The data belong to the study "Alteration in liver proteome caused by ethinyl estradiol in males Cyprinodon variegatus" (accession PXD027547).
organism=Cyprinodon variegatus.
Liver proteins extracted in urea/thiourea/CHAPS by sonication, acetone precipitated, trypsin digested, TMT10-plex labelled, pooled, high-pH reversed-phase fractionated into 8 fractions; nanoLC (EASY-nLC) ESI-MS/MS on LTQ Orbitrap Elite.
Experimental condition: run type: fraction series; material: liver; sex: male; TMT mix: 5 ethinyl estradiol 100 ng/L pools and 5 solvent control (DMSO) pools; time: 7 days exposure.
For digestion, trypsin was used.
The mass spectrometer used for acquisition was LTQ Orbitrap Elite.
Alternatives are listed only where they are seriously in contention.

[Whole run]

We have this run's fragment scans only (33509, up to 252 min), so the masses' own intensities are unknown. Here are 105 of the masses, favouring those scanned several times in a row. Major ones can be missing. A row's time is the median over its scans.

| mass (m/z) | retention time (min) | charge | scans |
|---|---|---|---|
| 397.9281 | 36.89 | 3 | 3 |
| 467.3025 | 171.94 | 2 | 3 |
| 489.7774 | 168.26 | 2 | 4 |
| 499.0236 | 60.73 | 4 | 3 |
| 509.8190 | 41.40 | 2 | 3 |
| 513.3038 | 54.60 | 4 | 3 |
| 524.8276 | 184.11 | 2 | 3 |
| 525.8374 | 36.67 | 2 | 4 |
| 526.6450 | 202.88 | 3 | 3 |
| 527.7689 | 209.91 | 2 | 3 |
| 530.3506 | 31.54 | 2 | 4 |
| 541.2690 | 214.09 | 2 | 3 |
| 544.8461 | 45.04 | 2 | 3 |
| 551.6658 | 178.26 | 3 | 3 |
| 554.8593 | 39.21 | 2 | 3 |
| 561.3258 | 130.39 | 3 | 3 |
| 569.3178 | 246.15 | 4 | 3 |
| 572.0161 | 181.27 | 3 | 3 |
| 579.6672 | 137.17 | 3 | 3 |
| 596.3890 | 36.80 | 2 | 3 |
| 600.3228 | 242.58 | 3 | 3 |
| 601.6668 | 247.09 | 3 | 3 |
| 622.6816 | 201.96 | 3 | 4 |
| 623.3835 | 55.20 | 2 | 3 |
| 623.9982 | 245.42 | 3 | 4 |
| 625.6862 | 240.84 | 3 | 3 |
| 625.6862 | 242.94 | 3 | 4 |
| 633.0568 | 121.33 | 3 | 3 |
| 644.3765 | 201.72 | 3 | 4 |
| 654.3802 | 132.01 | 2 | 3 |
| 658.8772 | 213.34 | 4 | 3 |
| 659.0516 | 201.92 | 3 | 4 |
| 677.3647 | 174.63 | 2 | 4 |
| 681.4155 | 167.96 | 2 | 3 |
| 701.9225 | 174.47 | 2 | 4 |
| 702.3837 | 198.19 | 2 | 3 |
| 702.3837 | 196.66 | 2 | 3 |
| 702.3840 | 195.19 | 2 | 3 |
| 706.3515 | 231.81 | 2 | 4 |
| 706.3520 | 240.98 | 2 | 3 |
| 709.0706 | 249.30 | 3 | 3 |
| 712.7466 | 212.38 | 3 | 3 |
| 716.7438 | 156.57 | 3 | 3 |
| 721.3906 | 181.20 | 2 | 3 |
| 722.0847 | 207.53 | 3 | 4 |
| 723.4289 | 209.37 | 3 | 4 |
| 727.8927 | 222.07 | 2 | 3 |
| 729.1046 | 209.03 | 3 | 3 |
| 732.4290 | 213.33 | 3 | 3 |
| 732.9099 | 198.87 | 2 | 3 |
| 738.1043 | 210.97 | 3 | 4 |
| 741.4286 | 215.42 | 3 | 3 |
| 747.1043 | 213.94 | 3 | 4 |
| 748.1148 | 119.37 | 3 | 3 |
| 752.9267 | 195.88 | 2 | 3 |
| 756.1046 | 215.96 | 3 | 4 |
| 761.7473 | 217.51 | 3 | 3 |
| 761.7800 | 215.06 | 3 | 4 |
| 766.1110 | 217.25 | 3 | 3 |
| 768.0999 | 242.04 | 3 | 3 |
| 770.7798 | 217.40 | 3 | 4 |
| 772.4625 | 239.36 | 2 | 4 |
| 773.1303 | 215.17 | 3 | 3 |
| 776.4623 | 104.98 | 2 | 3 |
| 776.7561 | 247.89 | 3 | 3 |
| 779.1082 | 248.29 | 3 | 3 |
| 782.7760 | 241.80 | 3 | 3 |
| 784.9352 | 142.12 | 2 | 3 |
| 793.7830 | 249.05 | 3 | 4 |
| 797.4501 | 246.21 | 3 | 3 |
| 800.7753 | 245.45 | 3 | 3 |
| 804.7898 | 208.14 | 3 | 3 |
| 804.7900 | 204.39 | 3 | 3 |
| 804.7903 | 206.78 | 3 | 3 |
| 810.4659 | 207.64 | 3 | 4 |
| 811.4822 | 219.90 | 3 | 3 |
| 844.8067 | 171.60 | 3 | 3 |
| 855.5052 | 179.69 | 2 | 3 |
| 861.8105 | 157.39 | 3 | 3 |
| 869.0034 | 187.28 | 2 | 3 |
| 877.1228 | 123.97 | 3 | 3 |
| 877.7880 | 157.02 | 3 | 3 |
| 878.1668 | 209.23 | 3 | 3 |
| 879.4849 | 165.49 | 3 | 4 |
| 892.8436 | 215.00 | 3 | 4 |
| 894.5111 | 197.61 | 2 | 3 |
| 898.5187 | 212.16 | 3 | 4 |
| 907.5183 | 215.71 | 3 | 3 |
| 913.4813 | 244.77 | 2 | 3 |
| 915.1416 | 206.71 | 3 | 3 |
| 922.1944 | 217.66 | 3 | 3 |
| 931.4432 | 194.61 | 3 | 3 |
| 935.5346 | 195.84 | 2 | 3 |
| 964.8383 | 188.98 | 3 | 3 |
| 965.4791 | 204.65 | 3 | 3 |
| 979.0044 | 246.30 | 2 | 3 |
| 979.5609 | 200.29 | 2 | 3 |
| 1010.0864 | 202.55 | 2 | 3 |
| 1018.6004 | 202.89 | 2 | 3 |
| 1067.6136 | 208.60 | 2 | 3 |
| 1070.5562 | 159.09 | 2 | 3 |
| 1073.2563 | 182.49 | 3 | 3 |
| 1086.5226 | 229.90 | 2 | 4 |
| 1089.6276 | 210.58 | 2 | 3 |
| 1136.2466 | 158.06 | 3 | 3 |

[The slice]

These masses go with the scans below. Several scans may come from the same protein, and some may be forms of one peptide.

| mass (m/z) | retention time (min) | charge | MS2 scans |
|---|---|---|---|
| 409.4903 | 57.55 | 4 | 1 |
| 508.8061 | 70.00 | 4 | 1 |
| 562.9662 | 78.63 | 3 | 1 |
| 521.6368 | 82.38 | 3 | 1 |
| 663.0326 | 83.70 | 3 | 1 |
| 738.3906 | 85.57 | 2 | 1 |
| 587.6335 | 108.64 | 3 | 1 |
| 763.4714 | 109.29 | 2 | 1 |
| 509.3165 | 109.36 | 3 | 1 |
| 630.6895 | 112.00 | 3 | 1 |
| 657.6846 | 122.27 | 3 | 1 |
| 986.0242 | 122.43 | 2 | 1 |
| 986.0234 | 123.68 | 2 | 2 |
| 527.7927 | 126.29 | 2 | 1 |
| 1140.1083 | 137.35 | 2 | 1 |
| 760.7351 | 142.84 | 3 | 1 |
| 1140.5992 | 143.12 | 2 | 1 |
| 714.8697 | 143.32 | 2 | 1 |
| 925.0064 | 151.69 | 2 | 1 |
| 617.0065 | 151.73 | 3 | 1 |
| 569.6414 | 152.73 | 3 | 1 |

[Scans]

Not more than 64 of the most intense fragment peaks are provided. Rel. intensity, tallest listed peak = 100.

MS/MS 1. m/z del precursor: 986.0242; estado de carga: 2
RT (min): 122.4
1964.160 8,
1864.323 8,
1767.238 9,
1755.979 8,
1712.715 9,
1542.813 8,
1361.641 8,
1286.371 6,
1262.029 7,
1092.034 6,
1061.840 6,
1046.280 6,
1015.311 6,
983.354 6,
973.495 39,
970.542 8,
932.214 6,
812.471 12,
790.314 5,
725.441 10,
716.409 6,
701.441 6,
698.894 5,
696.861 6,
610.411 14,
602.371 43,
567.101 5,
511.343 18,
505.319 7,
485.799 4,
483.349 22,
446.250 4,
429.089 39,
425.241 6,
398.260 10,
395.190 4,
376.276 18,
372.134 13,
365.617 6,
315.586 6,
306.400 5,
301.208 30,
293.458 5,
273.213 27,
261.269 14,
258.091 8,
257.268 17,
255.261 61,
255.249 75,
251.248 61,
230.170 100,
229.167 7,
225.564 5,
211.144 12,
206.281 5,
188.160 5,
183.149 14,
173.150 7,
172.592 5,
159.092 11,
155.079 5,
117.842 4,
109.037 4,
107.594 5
Putative peptide: [+229.1629]-APLVN[+0.9840]SWPC[+57.0215]NPEK[+229.1629] (confidence 99%)
Source protein: phosphoenolpyruvate carboxykinase (GTP) (A0A3Q2FEZ2)
Labelled peaks:
* 159.092 = immonium W
* 230.170 = cleaved tag
* 273.213 = a1
* 301.208 = b1
* 372.134 = int(PC[+57.0215]N)
* 376.276 = y1
* 398.260 = b2
* 425.241 = int(PLVN[+0.9840])
* 483.349 = a3
* 505.319 = y2
* 511.343 = b3
* 602.371 = y3
* 610.411 = b4
* 716.409 = y4
* 725.441 = b5
* 812.471 = b6
* 973.495 = y6
* 1361.641 = y9

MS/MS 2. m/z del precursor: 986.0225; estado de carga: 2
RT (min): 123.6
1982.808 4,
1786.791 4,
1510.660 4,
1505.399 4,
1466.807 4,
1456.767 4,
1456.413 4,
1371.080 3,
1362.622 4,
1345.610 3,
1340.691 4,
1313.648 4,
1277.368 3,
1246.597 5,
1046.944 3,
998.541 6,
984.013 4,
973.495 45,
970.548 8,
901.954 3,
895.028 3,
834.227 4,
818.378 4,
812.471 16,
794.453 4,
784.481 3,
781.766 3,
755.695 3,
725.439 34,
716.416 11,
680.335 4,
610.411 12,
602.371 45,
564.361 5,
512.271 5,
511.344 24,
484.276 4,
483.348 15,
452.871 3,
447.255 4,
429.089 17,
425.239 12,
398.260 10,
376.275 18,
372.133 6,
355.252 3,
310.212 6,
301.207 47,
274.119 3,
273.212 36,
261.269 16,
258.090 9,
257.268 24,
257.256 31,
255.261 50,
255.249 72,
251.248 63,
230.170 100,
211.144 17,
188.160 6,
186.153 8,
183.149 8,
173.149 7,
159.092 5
Same precursor as scan 1. Recurring here: scan 1's b3, b4, b5, b6, y1, y3, y4 and y6.
Putative peptide: [+229.1629]-APLVN[+0.9840]SWPC[+57.0215]NPEK[+229.1629] (confidence 99%)
Source protein: phosphoenolpyruvate carboxykinase (GTP) (A0A3Q2FEZ2)
Labelled peaks:
* 159.092 = immonium W
* 230.170 = cleaved tag
* 273.212 = a1
* 301.207 = b1
* 310.212 = int(PLV)
* 372.133 = int(PC[+57.0215]N)
* 376.275 = y1
* 398.260 = b2
* 425.239 = int(PLVN[+0.9840])
* 483.348 = a3
* 511.344 = b3
* 512.271 = int(PLVN[+0.9840]S)
* 602.371 = y3
* 610.411 = b4
* 716.416 = y4
* 725.439 = b5
* 784.481 = a6
* 812.471 = b6
* 973.495 = y6
* 998.541 = b7
* 1246.597 = y8

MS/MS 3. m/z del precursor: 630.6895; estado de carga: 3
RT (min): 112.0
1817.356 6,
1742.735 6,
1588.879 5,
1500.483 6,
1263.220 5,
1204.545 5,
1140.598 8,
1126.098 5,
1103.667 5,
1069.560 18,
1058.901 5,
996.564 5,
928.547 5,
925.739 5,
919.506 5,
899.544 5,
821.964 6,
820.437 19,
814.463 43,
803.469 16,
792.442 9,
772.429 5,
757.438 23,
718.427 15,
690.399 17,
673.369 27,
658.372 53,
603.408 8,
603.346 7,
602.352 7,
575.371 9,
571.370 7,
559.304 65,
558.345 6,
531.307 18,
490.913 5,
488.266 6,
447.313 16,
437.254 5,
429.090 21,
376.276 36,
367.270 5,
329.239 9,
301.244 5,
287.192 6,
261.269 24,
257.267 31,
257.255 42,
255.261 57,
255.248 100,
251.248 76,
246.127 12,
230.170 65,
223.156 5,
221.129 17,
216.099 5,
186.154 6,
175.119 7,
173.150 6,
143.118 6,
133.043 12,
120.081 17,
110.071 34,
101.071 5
Putative peptide: [+229.1629]-GSGGAVVGLC[+57.0215]LDQAK[+229.1629] (confidence 99%)
Source protein: Glucuronokinase with putative uridyl pyrophosphorylase (A0A3Q2CA97)
Labelled peaks:
* 101.071 = immonium Q
* 133.043 = immonium C(cam)
* 230.170 = cleaved tag
* 287.192 = b1
* 376.276 = y1
* 447.313 = y2
* 488.266 = b4
* 531.307 = a5
* 558.345 = y3-17
* 559.304 = b5
* 575.371 = y3
* 658.372 = b6
* 673.369 = y4-17
* 690.399 = y4
* 757.438 = b7
* 814.463 = b8
* 1069.560 = b10-18

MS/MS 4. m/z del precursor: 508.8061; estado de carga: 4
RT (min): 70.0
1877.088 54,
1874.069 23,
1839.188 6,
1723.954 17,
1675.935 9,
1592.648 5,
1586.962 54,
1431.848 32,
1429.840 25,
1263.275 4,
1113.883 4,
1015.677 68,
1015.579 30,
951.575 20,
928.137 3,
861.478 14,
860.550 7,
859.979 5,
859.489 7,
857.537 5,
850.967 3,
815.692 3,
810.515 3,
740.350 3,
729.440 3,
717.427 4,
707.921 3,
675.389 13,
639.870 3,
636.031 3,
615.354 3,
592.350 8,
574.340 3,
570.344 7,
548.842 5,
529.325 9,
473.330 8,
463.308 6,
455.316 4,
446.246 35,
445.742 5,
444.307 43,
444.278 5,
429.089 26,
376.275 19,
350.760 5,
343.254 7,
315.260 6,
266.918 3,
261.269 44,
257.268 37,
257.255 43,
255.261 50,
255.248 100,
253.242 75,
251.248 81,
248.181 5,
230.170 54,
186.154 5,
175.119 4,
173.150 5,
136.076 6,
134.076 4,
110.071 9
Putative peptide: [+229.1629]-TDPK[+229.1629]DVARVESK[+229.1629] (confidence 90%)
Source protein: phosphoenolpyruvate carboxykinase (GTP) (A0A3Q2FEZ2)
Labelled peaks:
* 230.170 = cleaved tag
* 376.275 = y1
* 446.246 = b2
* 463.308 = y2
* 574.340 = y3-18
* 592.350 = y3
* 1015.579 = b5
* 1586.962 = y10

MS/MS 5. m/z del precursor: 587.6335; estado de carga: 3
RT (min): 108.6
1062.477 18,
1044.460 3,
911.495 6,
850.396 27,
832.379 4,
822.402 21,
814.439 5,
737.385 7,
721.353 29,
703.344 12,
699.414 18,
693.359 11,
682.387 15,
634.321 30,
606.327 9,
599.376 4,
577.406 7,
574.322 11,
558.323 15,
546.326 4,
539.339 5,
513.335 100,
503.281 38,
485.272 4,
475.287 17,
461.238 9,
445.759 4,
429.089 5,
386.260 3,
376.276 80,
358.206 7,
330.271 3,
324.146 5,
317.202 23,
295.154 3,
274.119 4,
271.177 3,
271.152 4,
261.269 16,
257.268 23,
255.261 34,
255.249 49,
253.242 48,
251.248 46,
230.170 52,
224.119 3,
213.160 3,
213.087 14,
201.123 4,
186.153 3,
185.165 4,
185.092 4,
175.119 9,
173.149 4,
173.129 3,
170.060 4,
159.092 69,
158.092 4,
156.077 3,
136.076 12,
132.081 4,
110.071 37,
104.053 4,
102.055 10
Putative peptide: [+229.1629]-SWMSEPDWHK[+229.1629] (confidence 99%)
Source protein: phosphoenolpyruvate carboxykinase (GTP) (A0A3Q2FEZ2)
Labelled peaks:
* 102.055 = immonium E
* 104.053 = immonium M
* 110.071 = immonium H
* 159.092 = immonium W
* 185.092 = int(PD-28)
* 213.087 = int(PD)
* 230.170 = cleaved tag
* 317.202 = b1
* 324.146 = int(WH)
* 376.276 = y1
* 475.287 = a2
* 485.272 = b2-18
* 503.281 = b2
* 513.335 = y2
* 606.327 = a3
* 634.321 = b3
* 682.387 = y3-17
* 693.359 = a4
* 699.414 = y3
* 703.344 = b4-18
* 721.353 = b4
* 814.439 = y4
* 822.402 = a5
* 832.379 = b5-18
* 850.396 = b5
* 911.495 = y5
* 1044.460 = b7-18
* 1062.477 = b7

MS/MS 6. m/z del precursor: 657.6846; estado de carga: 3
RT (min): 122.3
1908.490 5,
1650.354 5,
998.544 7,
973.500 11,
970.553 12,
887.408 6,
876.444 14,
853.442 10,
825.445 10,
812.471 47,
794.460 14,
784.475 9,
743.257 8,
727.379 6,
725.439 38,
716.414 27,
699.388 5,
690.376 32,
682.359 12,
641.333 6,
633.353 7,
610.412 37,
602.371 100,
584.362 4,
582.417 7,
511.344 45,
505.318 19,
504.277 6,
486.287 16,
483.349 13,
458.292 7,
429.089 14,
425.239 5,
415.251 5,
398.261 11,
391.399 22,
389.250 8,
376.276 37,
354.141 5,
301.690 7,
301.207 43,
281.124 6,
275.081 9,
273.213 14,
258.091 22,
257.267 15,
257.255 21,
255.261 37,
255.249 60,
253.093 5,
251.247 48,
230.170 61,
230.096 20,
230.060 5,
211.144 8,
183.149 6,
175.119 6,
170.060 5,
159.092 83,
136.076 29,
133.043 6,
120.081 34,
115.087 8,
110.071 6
The same neutral mass as scan 2, in a different charge state. The peaks in common include that scan's b4, b5, b6, b7, y1, y3, y4 and y6.
Putative peptide: [+229.1629]-APLVN[+0.9840]SWPC[+57.0215]NPEK[+229.1629] (confidence 99%)
Source protein: phosphoenolpyruvate carboxykinase (GTP) (A0A3Q2FEZ2)
Labelled peaks:
* 133.043 = immonium C(cam)
* 159.092 = immonium W
* 183.149 = int(PL-28)
* 211.144 = int(PL)
* 230.096 = int(PC[+57.0215]-28)
* 230.170 = cleaved tag
* 258.091 = int(PC[+57.0215])
* 273.213 = a1
* 275.081 = int(C[+57.0215]N)
* 301.207 = b1
* 301.690 = y3^2
* 376.276 = y1
* 398.261 = b2
* 425.239 = int(PLVN[+0.9840])
* 483.349 = a3
* 505.318 = y2
* 511.344 = b3
* 582.417 = a4
* 584.362 = y3-18
* 602.371 = y3
* 610.412 = b4
* 699.388 = y4-17
* 716.414 = y4
* 725.439 = b5
* 784.475 = a6
* 794.460 = b6-18
* 812.471 = b6
* 876.444 = y5
* 970.553 = a7
* 973.500 = y6
* 998.544 = b7

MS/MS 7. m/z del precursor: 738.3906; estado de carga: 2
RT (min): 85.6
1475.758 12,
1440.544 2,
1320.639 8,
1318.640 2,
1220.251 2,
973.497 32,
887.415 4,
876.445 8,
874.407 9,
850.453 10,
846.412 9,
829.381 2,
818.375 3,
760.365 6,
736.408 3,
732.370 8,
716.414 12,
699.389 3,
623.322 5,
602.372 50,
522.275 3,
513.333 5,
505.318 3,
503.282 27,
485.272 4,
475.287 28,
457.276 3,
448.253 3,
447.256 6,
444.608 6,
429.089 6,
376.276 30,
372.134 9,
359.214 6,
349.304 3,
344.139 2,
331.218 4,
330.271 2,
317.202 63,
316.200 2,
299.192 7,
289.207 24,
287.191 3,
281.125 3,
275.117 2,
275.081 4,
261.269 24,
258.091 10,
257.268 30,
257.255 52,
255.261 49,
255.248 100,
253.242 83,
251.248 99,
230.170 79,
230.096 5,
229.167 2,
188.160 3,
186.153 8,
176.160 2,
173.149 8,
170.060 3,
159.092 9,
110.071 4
Compared with scan 2, the neutral mass is about 495.26 Da lighter. The peaks in common include scan 2's y1, y3, y4 and y6. Moved by the same mass: that scan's b6 to 317.202 (b1 here), b7 to 503.282 (b2 here).
Putative peptide: [+229.1629]-SWPC[+57.0215]NPEK[+229.1629] (confidence 99%)
Source protein: phosphoenolpyruvate carboxykinase (GTP) (A0A3Q2FEZ2)
Labelled peaks:
* 159.092 = immonium W
* 230.170 = cleaved tag
* 289.207 = a1
* 317.202 = b1
* 372.134 = int(PC[+57.0215]N)
* 376.276 = y1
* 475.287 = a2
* 485.272 = b2-18
* 503.282 = b2
* 505.318 = y2
* 602.372 = y3
* 699.389 = y4-17
* 716.414 = y4
* 732.370 = a4
* 760.365 = b4
* 846.412 = a5
* 874.407 = b5
* 876.445 = y5
* 973.497 = y6

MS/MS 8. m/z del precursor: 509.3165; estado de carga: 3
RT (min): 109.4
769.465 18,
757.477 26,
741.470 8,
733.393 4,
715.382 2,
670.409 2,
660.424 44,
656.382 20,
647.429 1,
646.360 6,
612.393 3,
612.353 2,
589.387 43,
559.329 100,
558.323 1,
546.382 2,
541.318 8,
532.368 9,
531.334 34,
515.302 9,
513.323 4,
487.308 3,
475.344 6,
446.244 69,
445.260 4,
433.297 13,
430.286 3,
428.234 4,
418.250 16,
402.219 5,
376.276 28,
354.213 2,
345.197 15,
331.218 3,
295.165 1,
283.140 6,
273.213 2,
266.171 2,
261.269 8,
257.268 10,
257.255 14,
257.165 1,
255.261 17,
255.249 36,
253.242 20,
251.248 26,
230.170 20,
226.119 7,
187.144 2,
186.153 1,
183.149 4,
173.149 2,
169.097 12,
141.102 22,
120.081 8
Putative peptide: [+229.1629]-DTIPIPAGGVK[+229.1629] (confidence 99%)
Source protein: phosphoenolpyruvate carboxykinase (GTP) (A0A3Q2FEZ2)
Labelled peaks:
* 141.102 = int(PA-28)
* 169.097 = int(PA)
* 226.119 = int(PAG)
* 230.170 = cleaved tag
* 283.140 = int(PAGG)
* 345.197 = b1
* 376.276 = y1
* 418.250 = a2
* 428.234 = b2-18
* 446.244 = b2
* 475.344 = y2
* 531.334 = a3
* 532.368 = y3
* 541.318 = b3-18
* 559.329 = b3
* 589.387 = y4
* 656.382 = b4
* 660.424 = y5
* 741.470 = a5
* 757.477 = y6
* 769.465 = b5

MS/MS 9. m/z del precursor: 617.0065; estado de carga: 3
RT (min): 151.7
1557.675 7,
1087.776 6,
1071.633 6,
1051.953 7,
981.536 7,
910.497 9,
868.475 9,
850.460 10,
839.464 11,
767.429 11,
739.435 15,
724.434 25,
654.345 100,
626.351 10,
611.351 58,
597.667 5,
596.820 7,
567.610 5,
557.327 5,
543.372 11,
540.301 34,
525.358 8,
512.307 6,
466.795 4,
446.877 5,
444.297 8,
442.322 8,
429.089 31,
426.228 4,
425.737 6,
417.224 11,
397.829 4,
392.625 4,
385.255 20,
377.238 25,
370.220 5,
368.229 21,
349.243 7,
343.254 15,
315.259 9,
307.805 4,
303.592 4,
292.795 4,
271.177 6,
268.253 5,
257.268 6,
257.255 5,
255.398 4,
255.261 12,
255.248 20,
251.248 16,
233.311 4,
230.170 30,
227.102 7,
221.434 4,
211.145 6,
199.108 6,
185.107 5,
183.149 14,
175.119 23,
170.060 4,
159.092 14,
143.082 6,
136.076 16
Putative peptide: [+229.1629]-FYNITAADLPEPIR (confidence 99%)
Source protein: Glucuronokinase with putative uridyl pyrophosphorylase (A0A3Q2CA97)
Labelled peaks:
* 136.076 = immonium Y
* 143.082 = int(AA)
* 175.119 = y1
* 183.149 = int(LP-28)
* 199.108 = int(PE-28)
* 211.145 = int(LP)
* 227.102 = int(PE)
* 230.170 = cleaved tag
* 271.177 = y2-17
* 349.243 = a1
* 368.229 = y3-17
* 377.238 = b1
* 385.255 = y3
* 512.307 = a2
* 540.301 = b2
* 611.351 = y5
* 626.351 = a3
* 654.345 = b3
* 724.434 = y6
* 739.435 = a4
* 767.429 = b4
* 839.464 = y7
* 850.460 = b5-18
* 868.475 = b5
* 910.497 = y8
* 981.536 = y9

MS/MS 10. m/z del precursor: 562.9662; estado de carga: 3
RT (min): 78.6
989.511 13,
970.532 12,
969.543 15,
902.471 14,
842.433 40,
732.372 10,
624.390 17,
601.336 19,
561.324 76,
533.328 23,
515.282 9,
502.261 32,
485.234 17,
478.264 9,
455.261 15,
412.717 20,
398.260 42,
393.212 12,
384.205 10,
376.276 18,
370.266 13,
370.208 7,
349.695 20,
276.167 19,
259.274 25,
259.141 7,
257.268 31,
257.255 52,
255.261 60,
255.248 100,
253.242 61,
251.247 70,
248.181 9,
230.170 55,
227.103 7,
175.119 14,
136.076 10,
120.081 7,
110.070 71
Putative peptide: [+229.1629]-PAYHSGLMVPETR (confidence 99%)
Source protein: Actin-related protein 2/3 complex subunit 3 (A0A3Q2DMU1)
Labelled peaks:
* 110.070 = immonium H
* 136.076 = immonium Y
* 175.119 = y1
* 227.103 = int(PE)
* 230.170 = cleaved tag
* 259.141 = y2-17
* 276.167 = y2
* 349.695 = b4^2
* 370.266 = a2
* 384.205 = b5-18^2
* 393.212 = b5^2
* 398.260 = b2
* 412.717 = b6-18^2
* 478.264 = b7^2
* 485.234 = y4-17
* 502.261 = y4
* 533.328 = a3
* 561.324 = b3
* 601.336 = y5
* 732.372 = y6
* 842.433 = b6
* 902.471 = y8
* 989.511 = y9

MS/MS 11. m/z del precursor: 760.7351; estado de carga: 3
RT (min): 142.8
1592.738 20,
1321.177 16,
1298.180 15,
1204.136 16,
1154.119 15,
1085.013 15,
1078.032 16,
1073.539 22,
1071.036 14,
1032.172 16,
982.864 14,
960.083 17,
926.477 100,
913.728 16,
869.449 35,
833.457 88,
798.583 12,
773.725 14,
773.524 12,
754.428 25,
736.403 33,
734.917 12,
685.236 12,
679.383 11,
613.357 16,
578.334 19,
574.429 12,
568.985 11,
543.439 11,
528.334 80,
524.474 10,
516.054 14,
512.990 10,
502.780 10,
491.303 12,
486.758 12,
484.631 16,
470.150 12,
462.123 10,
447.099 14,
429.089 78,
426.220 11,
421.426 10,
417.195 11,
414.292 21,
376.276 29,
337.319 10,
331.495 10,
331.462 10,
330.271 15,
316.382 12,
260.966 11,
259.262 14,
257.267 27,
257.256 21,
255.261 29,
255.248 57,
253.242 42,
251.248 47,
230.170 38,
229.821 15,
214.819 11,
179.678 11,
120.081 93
Putative peptide: [+229.1629]-AINPEN[+0.9840]GFFGVAPGTSDK[+229.1629] (confidence 99%)
Source protein: phosphoenolpyruvate carboxykinase (GTP) (A0A3Q2FEZ2)
Labelled peaks:
* 120.081 = immonium F
* 230.170 = cleaved tag
* 376.276 = y1
* 414.292 = b2
* 491.303 = y2
* 528.334 = b3
* 578.334 = y3
* 679.383 = y4
* 736.403 = y5
* 754.428 = b5
* 833.457 = y6
* 869.449 = b6
* 926.477 = b7
* 1073.539 = b8

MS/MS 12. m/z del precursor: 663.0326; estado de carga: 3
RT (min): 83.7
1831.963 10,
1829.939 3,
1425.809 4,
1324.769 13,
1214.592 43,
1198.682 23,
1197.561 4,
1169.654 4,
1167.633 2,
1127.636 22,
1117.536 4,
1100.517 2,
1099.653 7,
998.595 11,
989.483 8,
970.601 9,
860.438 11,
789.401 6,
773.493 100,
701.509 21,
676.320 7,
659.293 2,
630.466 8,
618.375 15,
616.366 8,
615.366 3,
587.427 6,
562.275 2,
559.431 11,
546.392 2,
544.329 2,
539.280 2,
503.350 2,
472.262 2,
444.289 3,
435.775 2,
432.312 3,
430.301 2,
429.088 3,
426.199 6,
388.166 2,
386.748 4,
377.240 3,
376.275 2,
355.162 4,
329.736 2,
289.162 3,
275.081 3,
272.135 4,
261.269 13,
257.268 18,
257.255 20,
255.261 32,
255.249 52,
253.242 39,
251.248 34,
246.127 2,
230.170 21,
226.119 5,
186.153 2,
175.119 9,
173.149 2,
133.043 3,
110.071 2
Putative peptide: [+229.1629]-K[+229.1629]ADPQEAINC[+57.0215]LNR (confidence 99%)
Source protein: N-ethylmaleimide-sensitive factor attachment protein, alpha b (A0A3Q2G9D7)
Labelled peaks:
* 133.043 = immonium C(cam)
* 175.119 = y1
* 226.119 = int(PQ)
* 230.170 = cleaved tag
* 272.135 = y2-17
* 275.081 = int(NC[+57.0215])
* 289.162 = y2
* 329.736 = b2^2
* 355.162 = int(PQE)
* 388.166 = int(INC[+57.0215])
* 426.199 = int(PQEA)
* 435.775 = b4^2
* 539.280 = int(PQEAI)
* 559.431 = a1
* 562.275 = y4
* 587.427 = b1
* 630.466 = a2
* 659.293 = y5-17
* 676.320 = y5
* 773.493 = b3
* 789.401 = y6
* 860.438 = y7
* 970.601 = a5
* 989.483 = y8
* 998.595 = b5
* 1099.653 = a6
* 1100.517 = y9-17
* 1117.536 = y9
* 1127.636 = b6
* 1197.561 = y10-17
* 1198.682 = b7
* 1214.592 = y10
* 1425.809 = b9

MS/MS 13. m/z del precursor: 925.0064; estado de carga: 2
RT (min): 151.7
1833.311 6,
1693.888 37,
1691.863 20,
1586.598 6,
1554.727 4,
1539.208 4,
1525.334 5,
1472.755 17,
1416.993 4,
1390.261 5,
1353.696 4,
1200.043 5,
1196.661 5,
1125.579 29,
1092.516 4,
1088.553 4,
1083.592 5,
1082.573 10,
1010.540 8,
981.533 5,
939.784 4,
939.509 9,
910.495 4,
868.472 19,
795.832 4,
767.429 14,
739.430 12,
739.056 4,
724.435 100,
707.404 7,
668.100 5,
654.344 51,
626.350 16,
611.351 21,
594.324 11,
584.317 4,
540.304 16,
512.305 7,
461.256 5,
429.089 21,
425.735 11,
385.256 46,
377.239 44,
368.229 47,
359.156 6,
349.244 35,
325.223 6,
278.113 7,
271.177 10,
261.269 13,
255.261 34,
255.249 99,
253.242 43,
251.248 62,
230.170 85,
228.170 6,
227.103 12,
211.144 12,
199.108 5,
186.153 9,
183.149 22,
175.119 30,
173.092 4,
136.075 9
Same neutral mass as scan 9, at another charge and at about the same time. The peaks in common include that scan's b4, b5, y1, y3, y5, y6, y8 and y9.
Putative peptide: [+229.1629]-FYNITAADLPEPIR (confidence 99%)
Source protein: Glucuronokinase with putative uridyl pyrophosphorylase (A0A3Q2CA97)
Labelled peaks:
* 136.075 = immonium Y
* 173.092 = int(TA)
* 175.119 = y1
* 183.149 = int(LP-28)
* 199.108 = int(PE-28)
* 211.144 = int(LP)
* 227.103 = int(PE)
* 230.170 = cleaved tag
* 271.177 = y2-17
* 278.113 = int(YN)
* 349.244 = a1
* 359.156 = int(TAAD)
* 368.229 = y3-17
* 377.239 = b1
* 385.256 = y3
* 512.305 = a2
* 540.304 = b2
* 594.324 = y5-17
* 611.351 = y5
* 626.350 = a3
* 654.344 = b3
* 707.404 = y6-17
* 724.435 = y6
* 739.430 = a4
* 767.429 = b4
* 868.472 = b5
* 910.495 = y8
* 939.509 = b6
* 981.533 = y9
* 1010.540 = b7
* 1082.573 = y10
* 1125.579 = b8
* 1472.755 = y13

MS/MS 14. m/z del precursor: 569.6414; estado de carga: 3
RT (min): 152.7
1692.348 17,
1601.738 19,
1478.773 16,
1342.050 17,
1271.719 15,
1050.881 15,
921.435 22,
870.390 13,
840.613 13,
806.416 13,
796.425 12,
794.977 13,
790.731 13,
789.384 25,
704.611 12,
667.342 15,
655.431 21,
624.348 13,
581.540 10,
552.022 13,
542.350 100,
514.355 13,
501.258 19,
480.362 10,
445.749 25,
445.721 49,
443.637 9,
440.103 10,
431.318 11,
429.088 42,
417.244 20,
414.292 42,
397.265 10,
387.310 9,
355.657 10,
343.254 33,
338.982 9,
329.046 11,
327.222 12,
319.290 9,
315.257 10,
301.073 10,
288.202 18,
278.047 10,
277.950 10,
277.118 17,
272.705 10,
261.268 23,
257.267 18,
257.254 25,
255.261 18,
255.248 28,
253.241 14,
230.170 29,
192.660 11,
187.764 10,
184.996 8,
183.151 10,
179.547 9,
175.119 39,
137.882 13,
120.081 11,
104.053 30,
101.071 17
Putative peptide: [+229.1629]-LAQLMDQNFELR (confidence 99%)
Source protein: Glucuronokinase with putative uridyl pyrophosphorylase (A0A3Q2CA97)
Labelled peaks:
* 101.071 = immonium Q
* 104.053 = immonium M
* 120.081 = immonium F
* 175.119 = y1
* 230.170 = cleaved tag
* 288.202 = y2
* 315.257 = a1
* 343.254 = b1
* 414.292 = b2
* 417.244 = y3
* 514.355 = a3
* 542.350 = b3
* 655.431 = b4
* 789.384 = y6-17
* 806.416 = y6
* 921.435 = y7

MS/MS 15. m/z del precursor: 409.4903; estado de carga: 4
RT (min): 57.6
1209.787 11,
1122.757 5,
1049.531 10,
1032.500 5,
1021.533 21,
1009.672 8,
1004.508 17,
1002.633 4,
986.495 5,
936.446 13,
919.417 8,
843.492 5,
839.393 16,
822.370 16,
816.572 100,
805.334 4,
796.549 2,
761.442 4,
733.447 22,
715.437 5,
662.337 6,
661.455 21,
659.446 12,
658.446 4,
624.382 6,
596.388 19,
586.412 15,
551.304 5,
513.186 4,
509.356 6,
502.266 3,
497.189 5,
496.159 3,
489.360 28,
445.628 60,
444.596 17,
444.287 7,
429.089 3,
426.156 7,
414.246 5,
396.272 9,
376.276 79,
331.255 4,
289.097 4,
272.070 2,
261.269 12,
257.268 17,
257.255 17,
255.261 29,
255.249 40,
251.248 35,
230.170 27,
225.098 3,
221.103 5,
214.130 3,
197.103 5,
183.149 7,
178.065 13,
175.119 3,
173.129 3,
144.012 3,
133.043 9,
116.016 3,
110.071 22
Putative peptide: C[+57.0215]QHSLGRPLPLK[+229.1629] (confidence 99%)
Source protein: phosphoenolpyruvate carboxykinase (GTP) (A0A3Q2FEZ2)
Labelled peaks:
* 110.071 = immonium H
* 133.043 = a1
* 230.170 = cleaved tag
* 272.070 = b2-17
* 289.097 = b2
* 376.276 = y1
* 414.246 = int(SLGR)
* 426.156 = b3
* 489.360 = y2
* 496.159 = b4-17
* 513.186 = b4
* 586.412 = y3
* 596.388 = y9-18^2
* 796.549 = y5
* 822.370 = b7-17
* 839.393 = b7
* 919.417 = b8-17
* 936.446 = b8
* 1009.672 = y7
* 1021.533 = a9
* 1032.500 = b9-17
* 1049.531 = b9
* 1122.757 = y8
* 1209.787 = y9

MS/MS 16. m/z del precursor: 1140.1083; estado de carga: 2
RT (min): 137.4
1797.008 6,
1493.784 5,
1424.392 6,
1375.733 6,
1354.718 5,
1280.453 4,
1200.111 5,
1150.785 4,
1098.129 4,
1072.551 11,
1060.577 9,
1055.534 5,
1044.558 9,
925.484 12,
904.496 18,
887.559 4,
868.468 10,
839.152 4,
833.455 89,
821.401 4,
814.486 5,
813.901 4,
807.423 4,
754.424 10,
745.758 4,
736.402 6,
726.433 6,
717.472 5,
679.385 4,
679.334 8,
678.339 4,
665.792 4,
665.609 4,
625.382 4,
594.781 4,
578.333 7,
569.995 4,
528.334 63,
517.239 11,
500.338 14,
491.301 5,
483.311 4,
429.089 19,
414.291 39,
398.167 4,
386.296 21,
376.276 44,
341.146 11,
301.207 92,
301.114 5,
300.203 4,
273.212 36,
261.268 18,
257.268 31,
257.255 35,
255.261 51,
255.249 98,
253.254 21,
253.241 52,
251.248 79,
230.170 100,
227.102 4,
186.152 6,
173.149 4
Against scan 11, the neutral mass is about 0.98 Da lighter. Shared peaks include that scan's b3, b5, y1, y2, y3, y4, y5 and y6. Moved by the same mass: that scan's b6 to 868.468, b7 to 925.484, b8 to 1072.551.
Putative peptide: [+229.1629]-AINPENGFFGVAPGTSDK[+229.1629] (confidence 99%)
Source protein: phosphoenolpyruvate carboxykinase (GTP) (A0A3Q2FEZ2)
Labelled peaks:
* 227.102 = int(PE)
* 230.170 = cleaved tag
* 273.212 = a1
* 301.114 = int(ENG)
* 301.207 = b1
* 341.146 = int(NPE)
* 376.276 = y1
* 386.296 = a2
* 398.167 = int(PENG)
* 414.291 = b2
* 491.301 = y2
* 500.338 = a3
* 528.334 = b3
* 578.333 = y3
* 625.382 = b4
* 679.385 = y4
* 726.433 = a5
* 736.402 = y5
* 754.424 = b5
* 833.455 = y6
* 868.468 = b6
* 904.496 = y7
* 925.484 = b7
* 1055.534 = b8-17
* 1060.577 = y9
* 1072.551 = b8
* 1354.718 = y11
* 1375.733 = b11

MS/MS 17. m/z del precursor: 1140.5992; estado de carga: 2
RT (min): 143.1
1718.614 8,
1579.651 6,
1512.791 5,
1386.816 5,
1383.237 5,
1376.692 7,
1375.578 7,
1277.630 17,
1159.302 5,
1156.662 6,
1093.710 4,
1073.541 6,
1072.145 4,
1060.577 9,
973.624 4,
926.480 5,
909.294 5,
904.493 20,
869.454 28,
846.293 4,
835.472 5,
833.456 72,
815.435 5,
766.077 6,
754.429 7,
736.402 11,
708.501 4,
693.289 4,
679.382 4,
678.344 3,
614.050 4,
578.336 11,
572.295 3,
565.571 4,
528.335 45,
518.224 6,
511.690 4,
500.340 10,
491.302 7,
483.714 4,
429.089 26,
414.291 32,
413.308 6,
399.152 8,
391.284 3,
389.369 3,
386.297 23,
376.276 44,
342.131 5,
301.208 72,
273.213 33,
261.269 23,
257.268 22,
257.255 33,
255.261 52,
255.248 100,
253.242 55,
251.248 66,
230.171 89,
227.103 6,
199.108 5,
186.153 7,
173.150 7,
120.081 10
The same neutral mass as scan 11, at another charge and at about the same time. Shared peaks include that scan's b7, b8, y1, y2, y3, y4, y5 and y6.
Putative peptide: [+229.1629]-AINPEN[+0.9840]GFFGVAPGTSDK[+229.1629] (confidence 99%)
Source protein: phosphoenolpyruvate carboxykinase (GTP) (A0A3Q2FEZ2)
Labelled peaks:
* 120.081 = immonium F
* 199.108 = int(PE-28)
* 227.103 = int(PE)
* 230.171 = cleaved tag
* 273.213 = a1
* 301.208 = b1
* 342.131 = int(PEN[+0.9840])
* 376.276 = y1
* 386.297 = a2
* 399.152 = int(PEN[+0.9840]G)
* 414.291 = b2
* 491.302 = y2
* 500.340 = a3
* 528.335 = b3
* 578.336 = y3
* 679.382 = y4
* 693.289 = int(PEN[+0.9840]GFF)
* 736.402 = y5
* 754.429 = b5
* 833.456 = y6
* 869.454 = b6
* 904.493 = y7
* 926.480 = b7
* 1060.577 = y9
* 1073.541 = b8
* 1277.630 = b10
* 1376.692 = b11

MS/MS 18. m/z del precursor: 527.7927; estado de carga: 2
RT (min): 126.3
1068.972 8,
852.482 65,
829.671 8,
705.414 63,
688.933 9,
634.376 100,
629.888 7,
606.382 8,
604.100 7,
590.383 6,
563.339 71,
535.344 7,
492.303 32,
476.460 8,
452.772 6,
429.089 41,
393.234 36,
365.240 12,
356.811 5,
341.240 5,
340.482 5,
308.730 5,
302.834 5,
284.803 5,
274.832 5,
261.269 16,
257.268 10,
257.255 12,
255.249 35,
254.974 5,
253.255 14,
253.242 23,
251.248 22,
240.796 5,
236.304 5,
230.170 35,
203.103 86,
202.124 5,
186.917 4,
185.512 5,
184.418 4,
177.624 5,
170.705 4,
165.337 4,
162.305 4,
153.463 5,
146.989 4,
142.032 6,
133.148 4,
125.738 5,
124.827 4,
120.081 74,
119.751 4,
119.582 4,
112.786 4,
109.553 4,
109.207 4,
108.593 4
Putative peptide: [+229.1629]-YVAAAFPS (confidence 98%)
Source protein: phosphoenolpyruvate carboxykinase (GTP) (A0A3Q2FEZ2)
Labelled peaks:
* 120.081 = immonium F
* 203.103 = y2
* 230.170 = cleaved tag
* 365.240 = a1
* 393.234 = b1
* 492.303 = b2
* 535.344 = a3
* 563.339 = b3
* 606.382 = a4
* 634.376 = b4
* 705.414 = b5
* 852.482 = b6

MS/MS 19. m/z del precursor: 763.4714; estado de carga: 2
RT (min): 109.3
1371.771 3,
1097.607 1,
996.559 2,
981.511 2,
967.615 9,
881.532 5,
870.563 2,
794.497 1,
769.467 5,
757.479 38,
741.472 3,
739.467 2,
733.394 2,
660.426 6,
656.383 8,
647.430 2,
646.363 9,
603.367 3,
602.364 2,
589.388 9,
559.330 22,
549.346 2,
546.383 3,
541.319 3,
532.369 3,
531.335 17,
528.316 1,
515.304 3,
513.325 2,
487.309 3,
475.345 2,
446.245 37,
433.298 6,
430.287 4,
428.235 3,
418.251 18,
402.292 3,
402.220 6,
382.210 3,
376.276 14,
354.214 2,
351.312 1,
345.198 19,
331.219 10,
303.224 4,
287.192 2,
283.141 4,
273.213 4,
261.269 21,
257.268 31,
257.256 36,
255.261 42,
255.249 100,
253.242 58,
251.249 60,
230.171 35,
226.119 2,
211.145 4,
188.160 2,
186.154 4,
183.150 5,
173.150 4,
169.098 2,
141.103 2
The same neutral mass as scan 8, at another charge and at about the same time. The peaks in common include scan 8's b4, b5, y1, y2, y3, y4, y5 and y6.
Putative peptide: [+229.1629]-DTIPIPAGGVK[+229.1629] (confidence 99%)
Source protein: phosphoenolpyruvate carboxykinase (GTP) (A0A3Q2FEZ2)
Labelled peaks:
* 226.119 = int(PAG)
* 230.171 = cleaved tag
* 283.141 = int(PAGG)
* 345.198 = b1
* 376.276 = y1
* 382.210 = int(PAGGV)
* 418.251 = a2
* 428.235 = b2-18
* 446.245 = b2
* 475.345 = y2
* 531.335 = a3
* 532.369 = y3
* 541.319 = b3-18
* 559.330 = b3
* 589.388 = y4
* 656.383 = b4
* 660.426 = y5
* 741.472 = a5
* 757.479 = y6
* 769.467 = b5
* 870.563 = y7
* 967.615 = y8

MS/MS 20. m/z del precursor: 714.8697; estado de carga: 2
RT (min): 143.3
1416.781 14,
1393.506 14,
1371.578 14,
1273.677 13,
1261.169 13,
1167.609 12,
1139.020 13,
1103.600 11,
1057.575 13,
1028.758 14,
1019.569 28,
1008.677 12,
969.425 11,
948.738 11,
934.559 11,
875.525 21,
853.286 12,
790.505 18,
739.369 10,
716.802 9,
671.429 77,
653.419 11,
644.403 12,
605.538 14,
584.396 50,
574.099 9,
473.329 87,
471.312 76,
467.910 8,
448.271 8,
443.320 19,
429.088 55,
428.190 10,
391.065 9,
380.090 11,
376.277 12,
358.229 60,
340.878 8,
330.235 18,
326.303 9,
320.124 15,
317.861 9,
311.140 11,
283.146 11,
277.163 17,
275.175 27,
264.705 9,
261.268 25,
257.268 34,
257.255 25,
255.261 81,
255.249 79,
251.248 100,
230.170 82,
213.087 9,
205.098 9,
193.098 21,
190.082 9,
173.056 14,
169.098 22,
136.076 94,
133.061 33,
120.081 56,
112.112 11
Putative peptide: [+229.1629]-QILSFGSGYGGN (confidence 99%)
Source protein: phosphoenolpyruvate carboxykinase (GTP) (A0A3Q2FEZ2)
Labelled peaks:
* 120.081 = immonium F
* 133.061 = y1
* 136.076 = immonium Y
* 173.056 = y2-17
* 190.082 = y2
* 230.170 = cleaved tag
* 330.235 = a1
* 358.229 = b1
* 443.320 = a2
* 471.312 = b2
* 584.396 = b3
* 653.419 = b4-18
* 671.429 = b4
* 875.525 = b6
* 1019.569 = b8

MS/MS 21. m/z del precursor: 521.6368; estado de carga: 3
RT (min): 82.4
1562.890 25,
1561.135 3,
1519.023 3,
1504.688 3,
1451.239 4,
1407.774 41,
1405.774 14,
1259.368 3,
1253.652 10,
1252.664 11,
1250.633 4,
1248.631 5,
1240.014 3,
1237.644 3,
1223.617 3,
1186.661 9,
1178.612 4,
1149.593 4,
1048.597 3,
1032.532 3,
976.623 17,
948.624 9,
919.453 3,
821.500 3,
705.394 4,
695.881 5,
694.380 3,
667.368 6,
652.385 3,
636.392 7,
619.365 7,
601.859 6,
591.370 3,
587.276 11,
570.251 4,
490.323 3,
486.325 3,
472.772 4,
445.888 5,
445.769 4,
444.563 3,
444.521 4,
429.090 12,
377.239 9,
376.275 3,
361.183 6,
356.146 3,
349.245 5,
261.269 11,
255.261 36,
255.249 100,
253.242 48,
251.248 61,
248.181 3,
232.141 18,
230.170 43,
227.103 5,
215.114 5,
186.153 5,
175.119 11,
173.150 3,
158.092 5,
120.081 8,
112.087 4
Putative peptide: [+229.1629]-FLEK[+229.1629]PEEGR (confidence 99%)
Source protein: Glucuronokinase with putative uridyl pyrophosphorylase (A0A3Q2CA97)
Labelled peaks:
* 112.087 = immonium R-17
* 120.081 = immonium F
* 158.092 = y1-17
* 175.119 = y1
* 215.114 = y2-17
* 230.170 = cleaved tag
* 232.141 = y2
* 349.245 = a1
* 361.183 = y3
* 377.239 = b1
* 472.772 = y6^2
* 490.323 = b2
* 570.251 = y5-17
* 587.276 = y5
* 591.370 = a3
* 601.859 = b6^2
* 619.365 = b3
* 948.624 = a4
* 976.623 = b4
* 1186.661 = y8
* 1562.890 = p

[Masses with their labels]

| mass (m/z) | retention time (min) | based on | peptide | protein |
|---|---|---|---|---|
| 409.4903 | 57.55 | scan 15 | C[+57.0215]QHSLGRPLPLK[+229.1629] | phosphoenolpyruvate carboxykinase (GTP) (A0A3Q2FEZ2) |
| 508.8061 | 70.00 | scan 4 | [+229.1629]-TDPK[+229.1629]DVARVESK[+229.1629] | phosphoenolpyruvate carboxykinase (GTP) (A0A3Q2FEZ2) |
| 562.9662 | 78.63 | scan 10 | [+229.1629]-PAYHSGLMVPETR | Actin-related protein 2/3 complex subunit 3 (A0A3Q2DMU1) |
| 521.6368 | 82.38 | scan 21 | [+229.1629]-FLEK[+229.1629]PEEGR | Glucuronokinase with putative uridyl pyrophosphorylase (A0A3Q2CA97) |
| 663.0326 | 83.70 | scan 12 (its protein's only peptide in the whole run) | [+229.1629]-K[+229.1629]ADPQEAINC[+57.0215]LNR | N-ethylmaleimide-sensitive factor attachment protein, alpha b (A0A3Q2G9D7) (rests on one peptide) |
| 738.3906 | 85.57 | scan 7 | [+229.1629]-SWPC[+57.0215]NPEK[+229.1629] | phosphoenolpyruvate carboxykinase (GTP) (A0A3Q2FEZ2) |
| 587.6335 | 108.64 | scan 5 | [+229.1629]-SWMSEPDWHK[+229.1629] | phosphoenolpyruvate carboxykinase (GTP) (A0A3Q2FEZ2) |
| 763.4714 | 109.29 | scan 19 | [+229.1629]-DTIPIPAGGVK[+229.1629] | phosphoenolpyruvate carboxykinase (GTP) (A0A3Q2FEZ2) |
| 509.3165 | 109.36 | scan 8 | [+229.1629]-DTIPIPAGGVK[+229.1629] | phosphoenolpyruvate carboxykinase (GTP) (A0A3Q2FEZ2) |
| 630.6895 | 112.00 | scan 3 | [+229.1629]-GSGGAVVGLC[+57.0215]LDQAK[+229.1629] | Glucuronokinase with putative uridyl pyrophosphorylase (A0A3Q2CA97) |
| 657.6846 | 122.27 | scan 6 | [+229.1629]-APLVN[+0.9840]SWPC[+57.0215]NPEK[+229.1629] | phosphoenolpyruvate carboxykinase (GTP) (A0A3Q2FEZ2) |
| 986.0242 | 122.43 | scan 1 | [+229.1629]-APLVN[+0.9840]SWPC[+57.0215]NPEK[+229.1629] | phosphoenolpyruvate carboxykinase (GTP) (A0A3Q2FEZ2) |
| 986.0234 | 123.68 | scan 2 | [+229.1629]-APLVN[+0.9840]SWPC[+57.0215]NPEK[+229.1629] | phosphoenolpyruvate carboxykinase (GTP) (A0A3Q2FEZ2) |
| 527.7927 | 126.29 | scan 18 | [+229.1629]-YVAAAFPS | phosphoenolpyruvate carboxykinase (GTP) (A0A3Q2FEZ2) |
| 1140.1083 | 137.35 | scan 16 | [+229.1629]-AINPENGFFGVAPGTSDK[+229.1629] | phosphoenolpyruvate carboxykinase (GTP) (A0A3Q2FEZ2) |
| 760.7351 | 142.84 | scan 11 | [+229.1629]-AINPEN[+0.9840]GFFGVAPGTSDK[+229.1629] | phosphoenolpyruvate carboxykinase (GTP) (A0A3Q2FEZ2) |
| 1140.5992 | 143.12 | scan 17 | [+229.1629]-AINPEN[+0.9840]GFFGVAPGTSDK[+229.1629] | phosphoenolpyruvate carboxykinase (GTP) (A0A3Q2FEZ2) |
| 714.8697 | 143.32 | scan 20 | [+229.1629]-QILSFGSGYGGN | phosphoenolpyruvate carboxykinase (GTP) (A0A3Q2FEZ2) |
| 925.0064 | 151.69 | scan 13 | [+229.1629]-FYNITAADLPEPIR | Glucuronokinase with putative uridyl pyrophosphorylase (A0A3Q2CA97) |
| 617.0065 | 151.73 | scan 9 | [+229.1629]-FYNITAADLPEPIR | Glucuronokinase with putative uridyl pyrophosphorylase (A0A3Q2CA97) |
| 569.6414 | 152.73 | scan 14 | [+229.1629]-LAQLMDQNFELR | Glucuronokinase with putative uridyl pyrophosphorylase (A0A3Q2CA97) |

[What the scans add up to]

- Scans 1, 2, 4, 5, 6, 7, 8, 11, 15, 16, 17, 18, 19 and 20: 9 peptides of phosphoenolpyruvate carboxykinase (GTP) (A0A3Q2FEZ2). These scans cover residues 87-98, 108-118, 123-132, 201-225, 236-247, 288-295 and 334-351 of its 635 residues.
- Scans 3, 9, 13, 14 and 21: 4 peptides of Glucuronokinase with putative uridyl pyrophosphorylase (A0A3Q2CA97). These scans cover residues 156-164, 355-368, 461-472 and 503-517 of its 536 residues.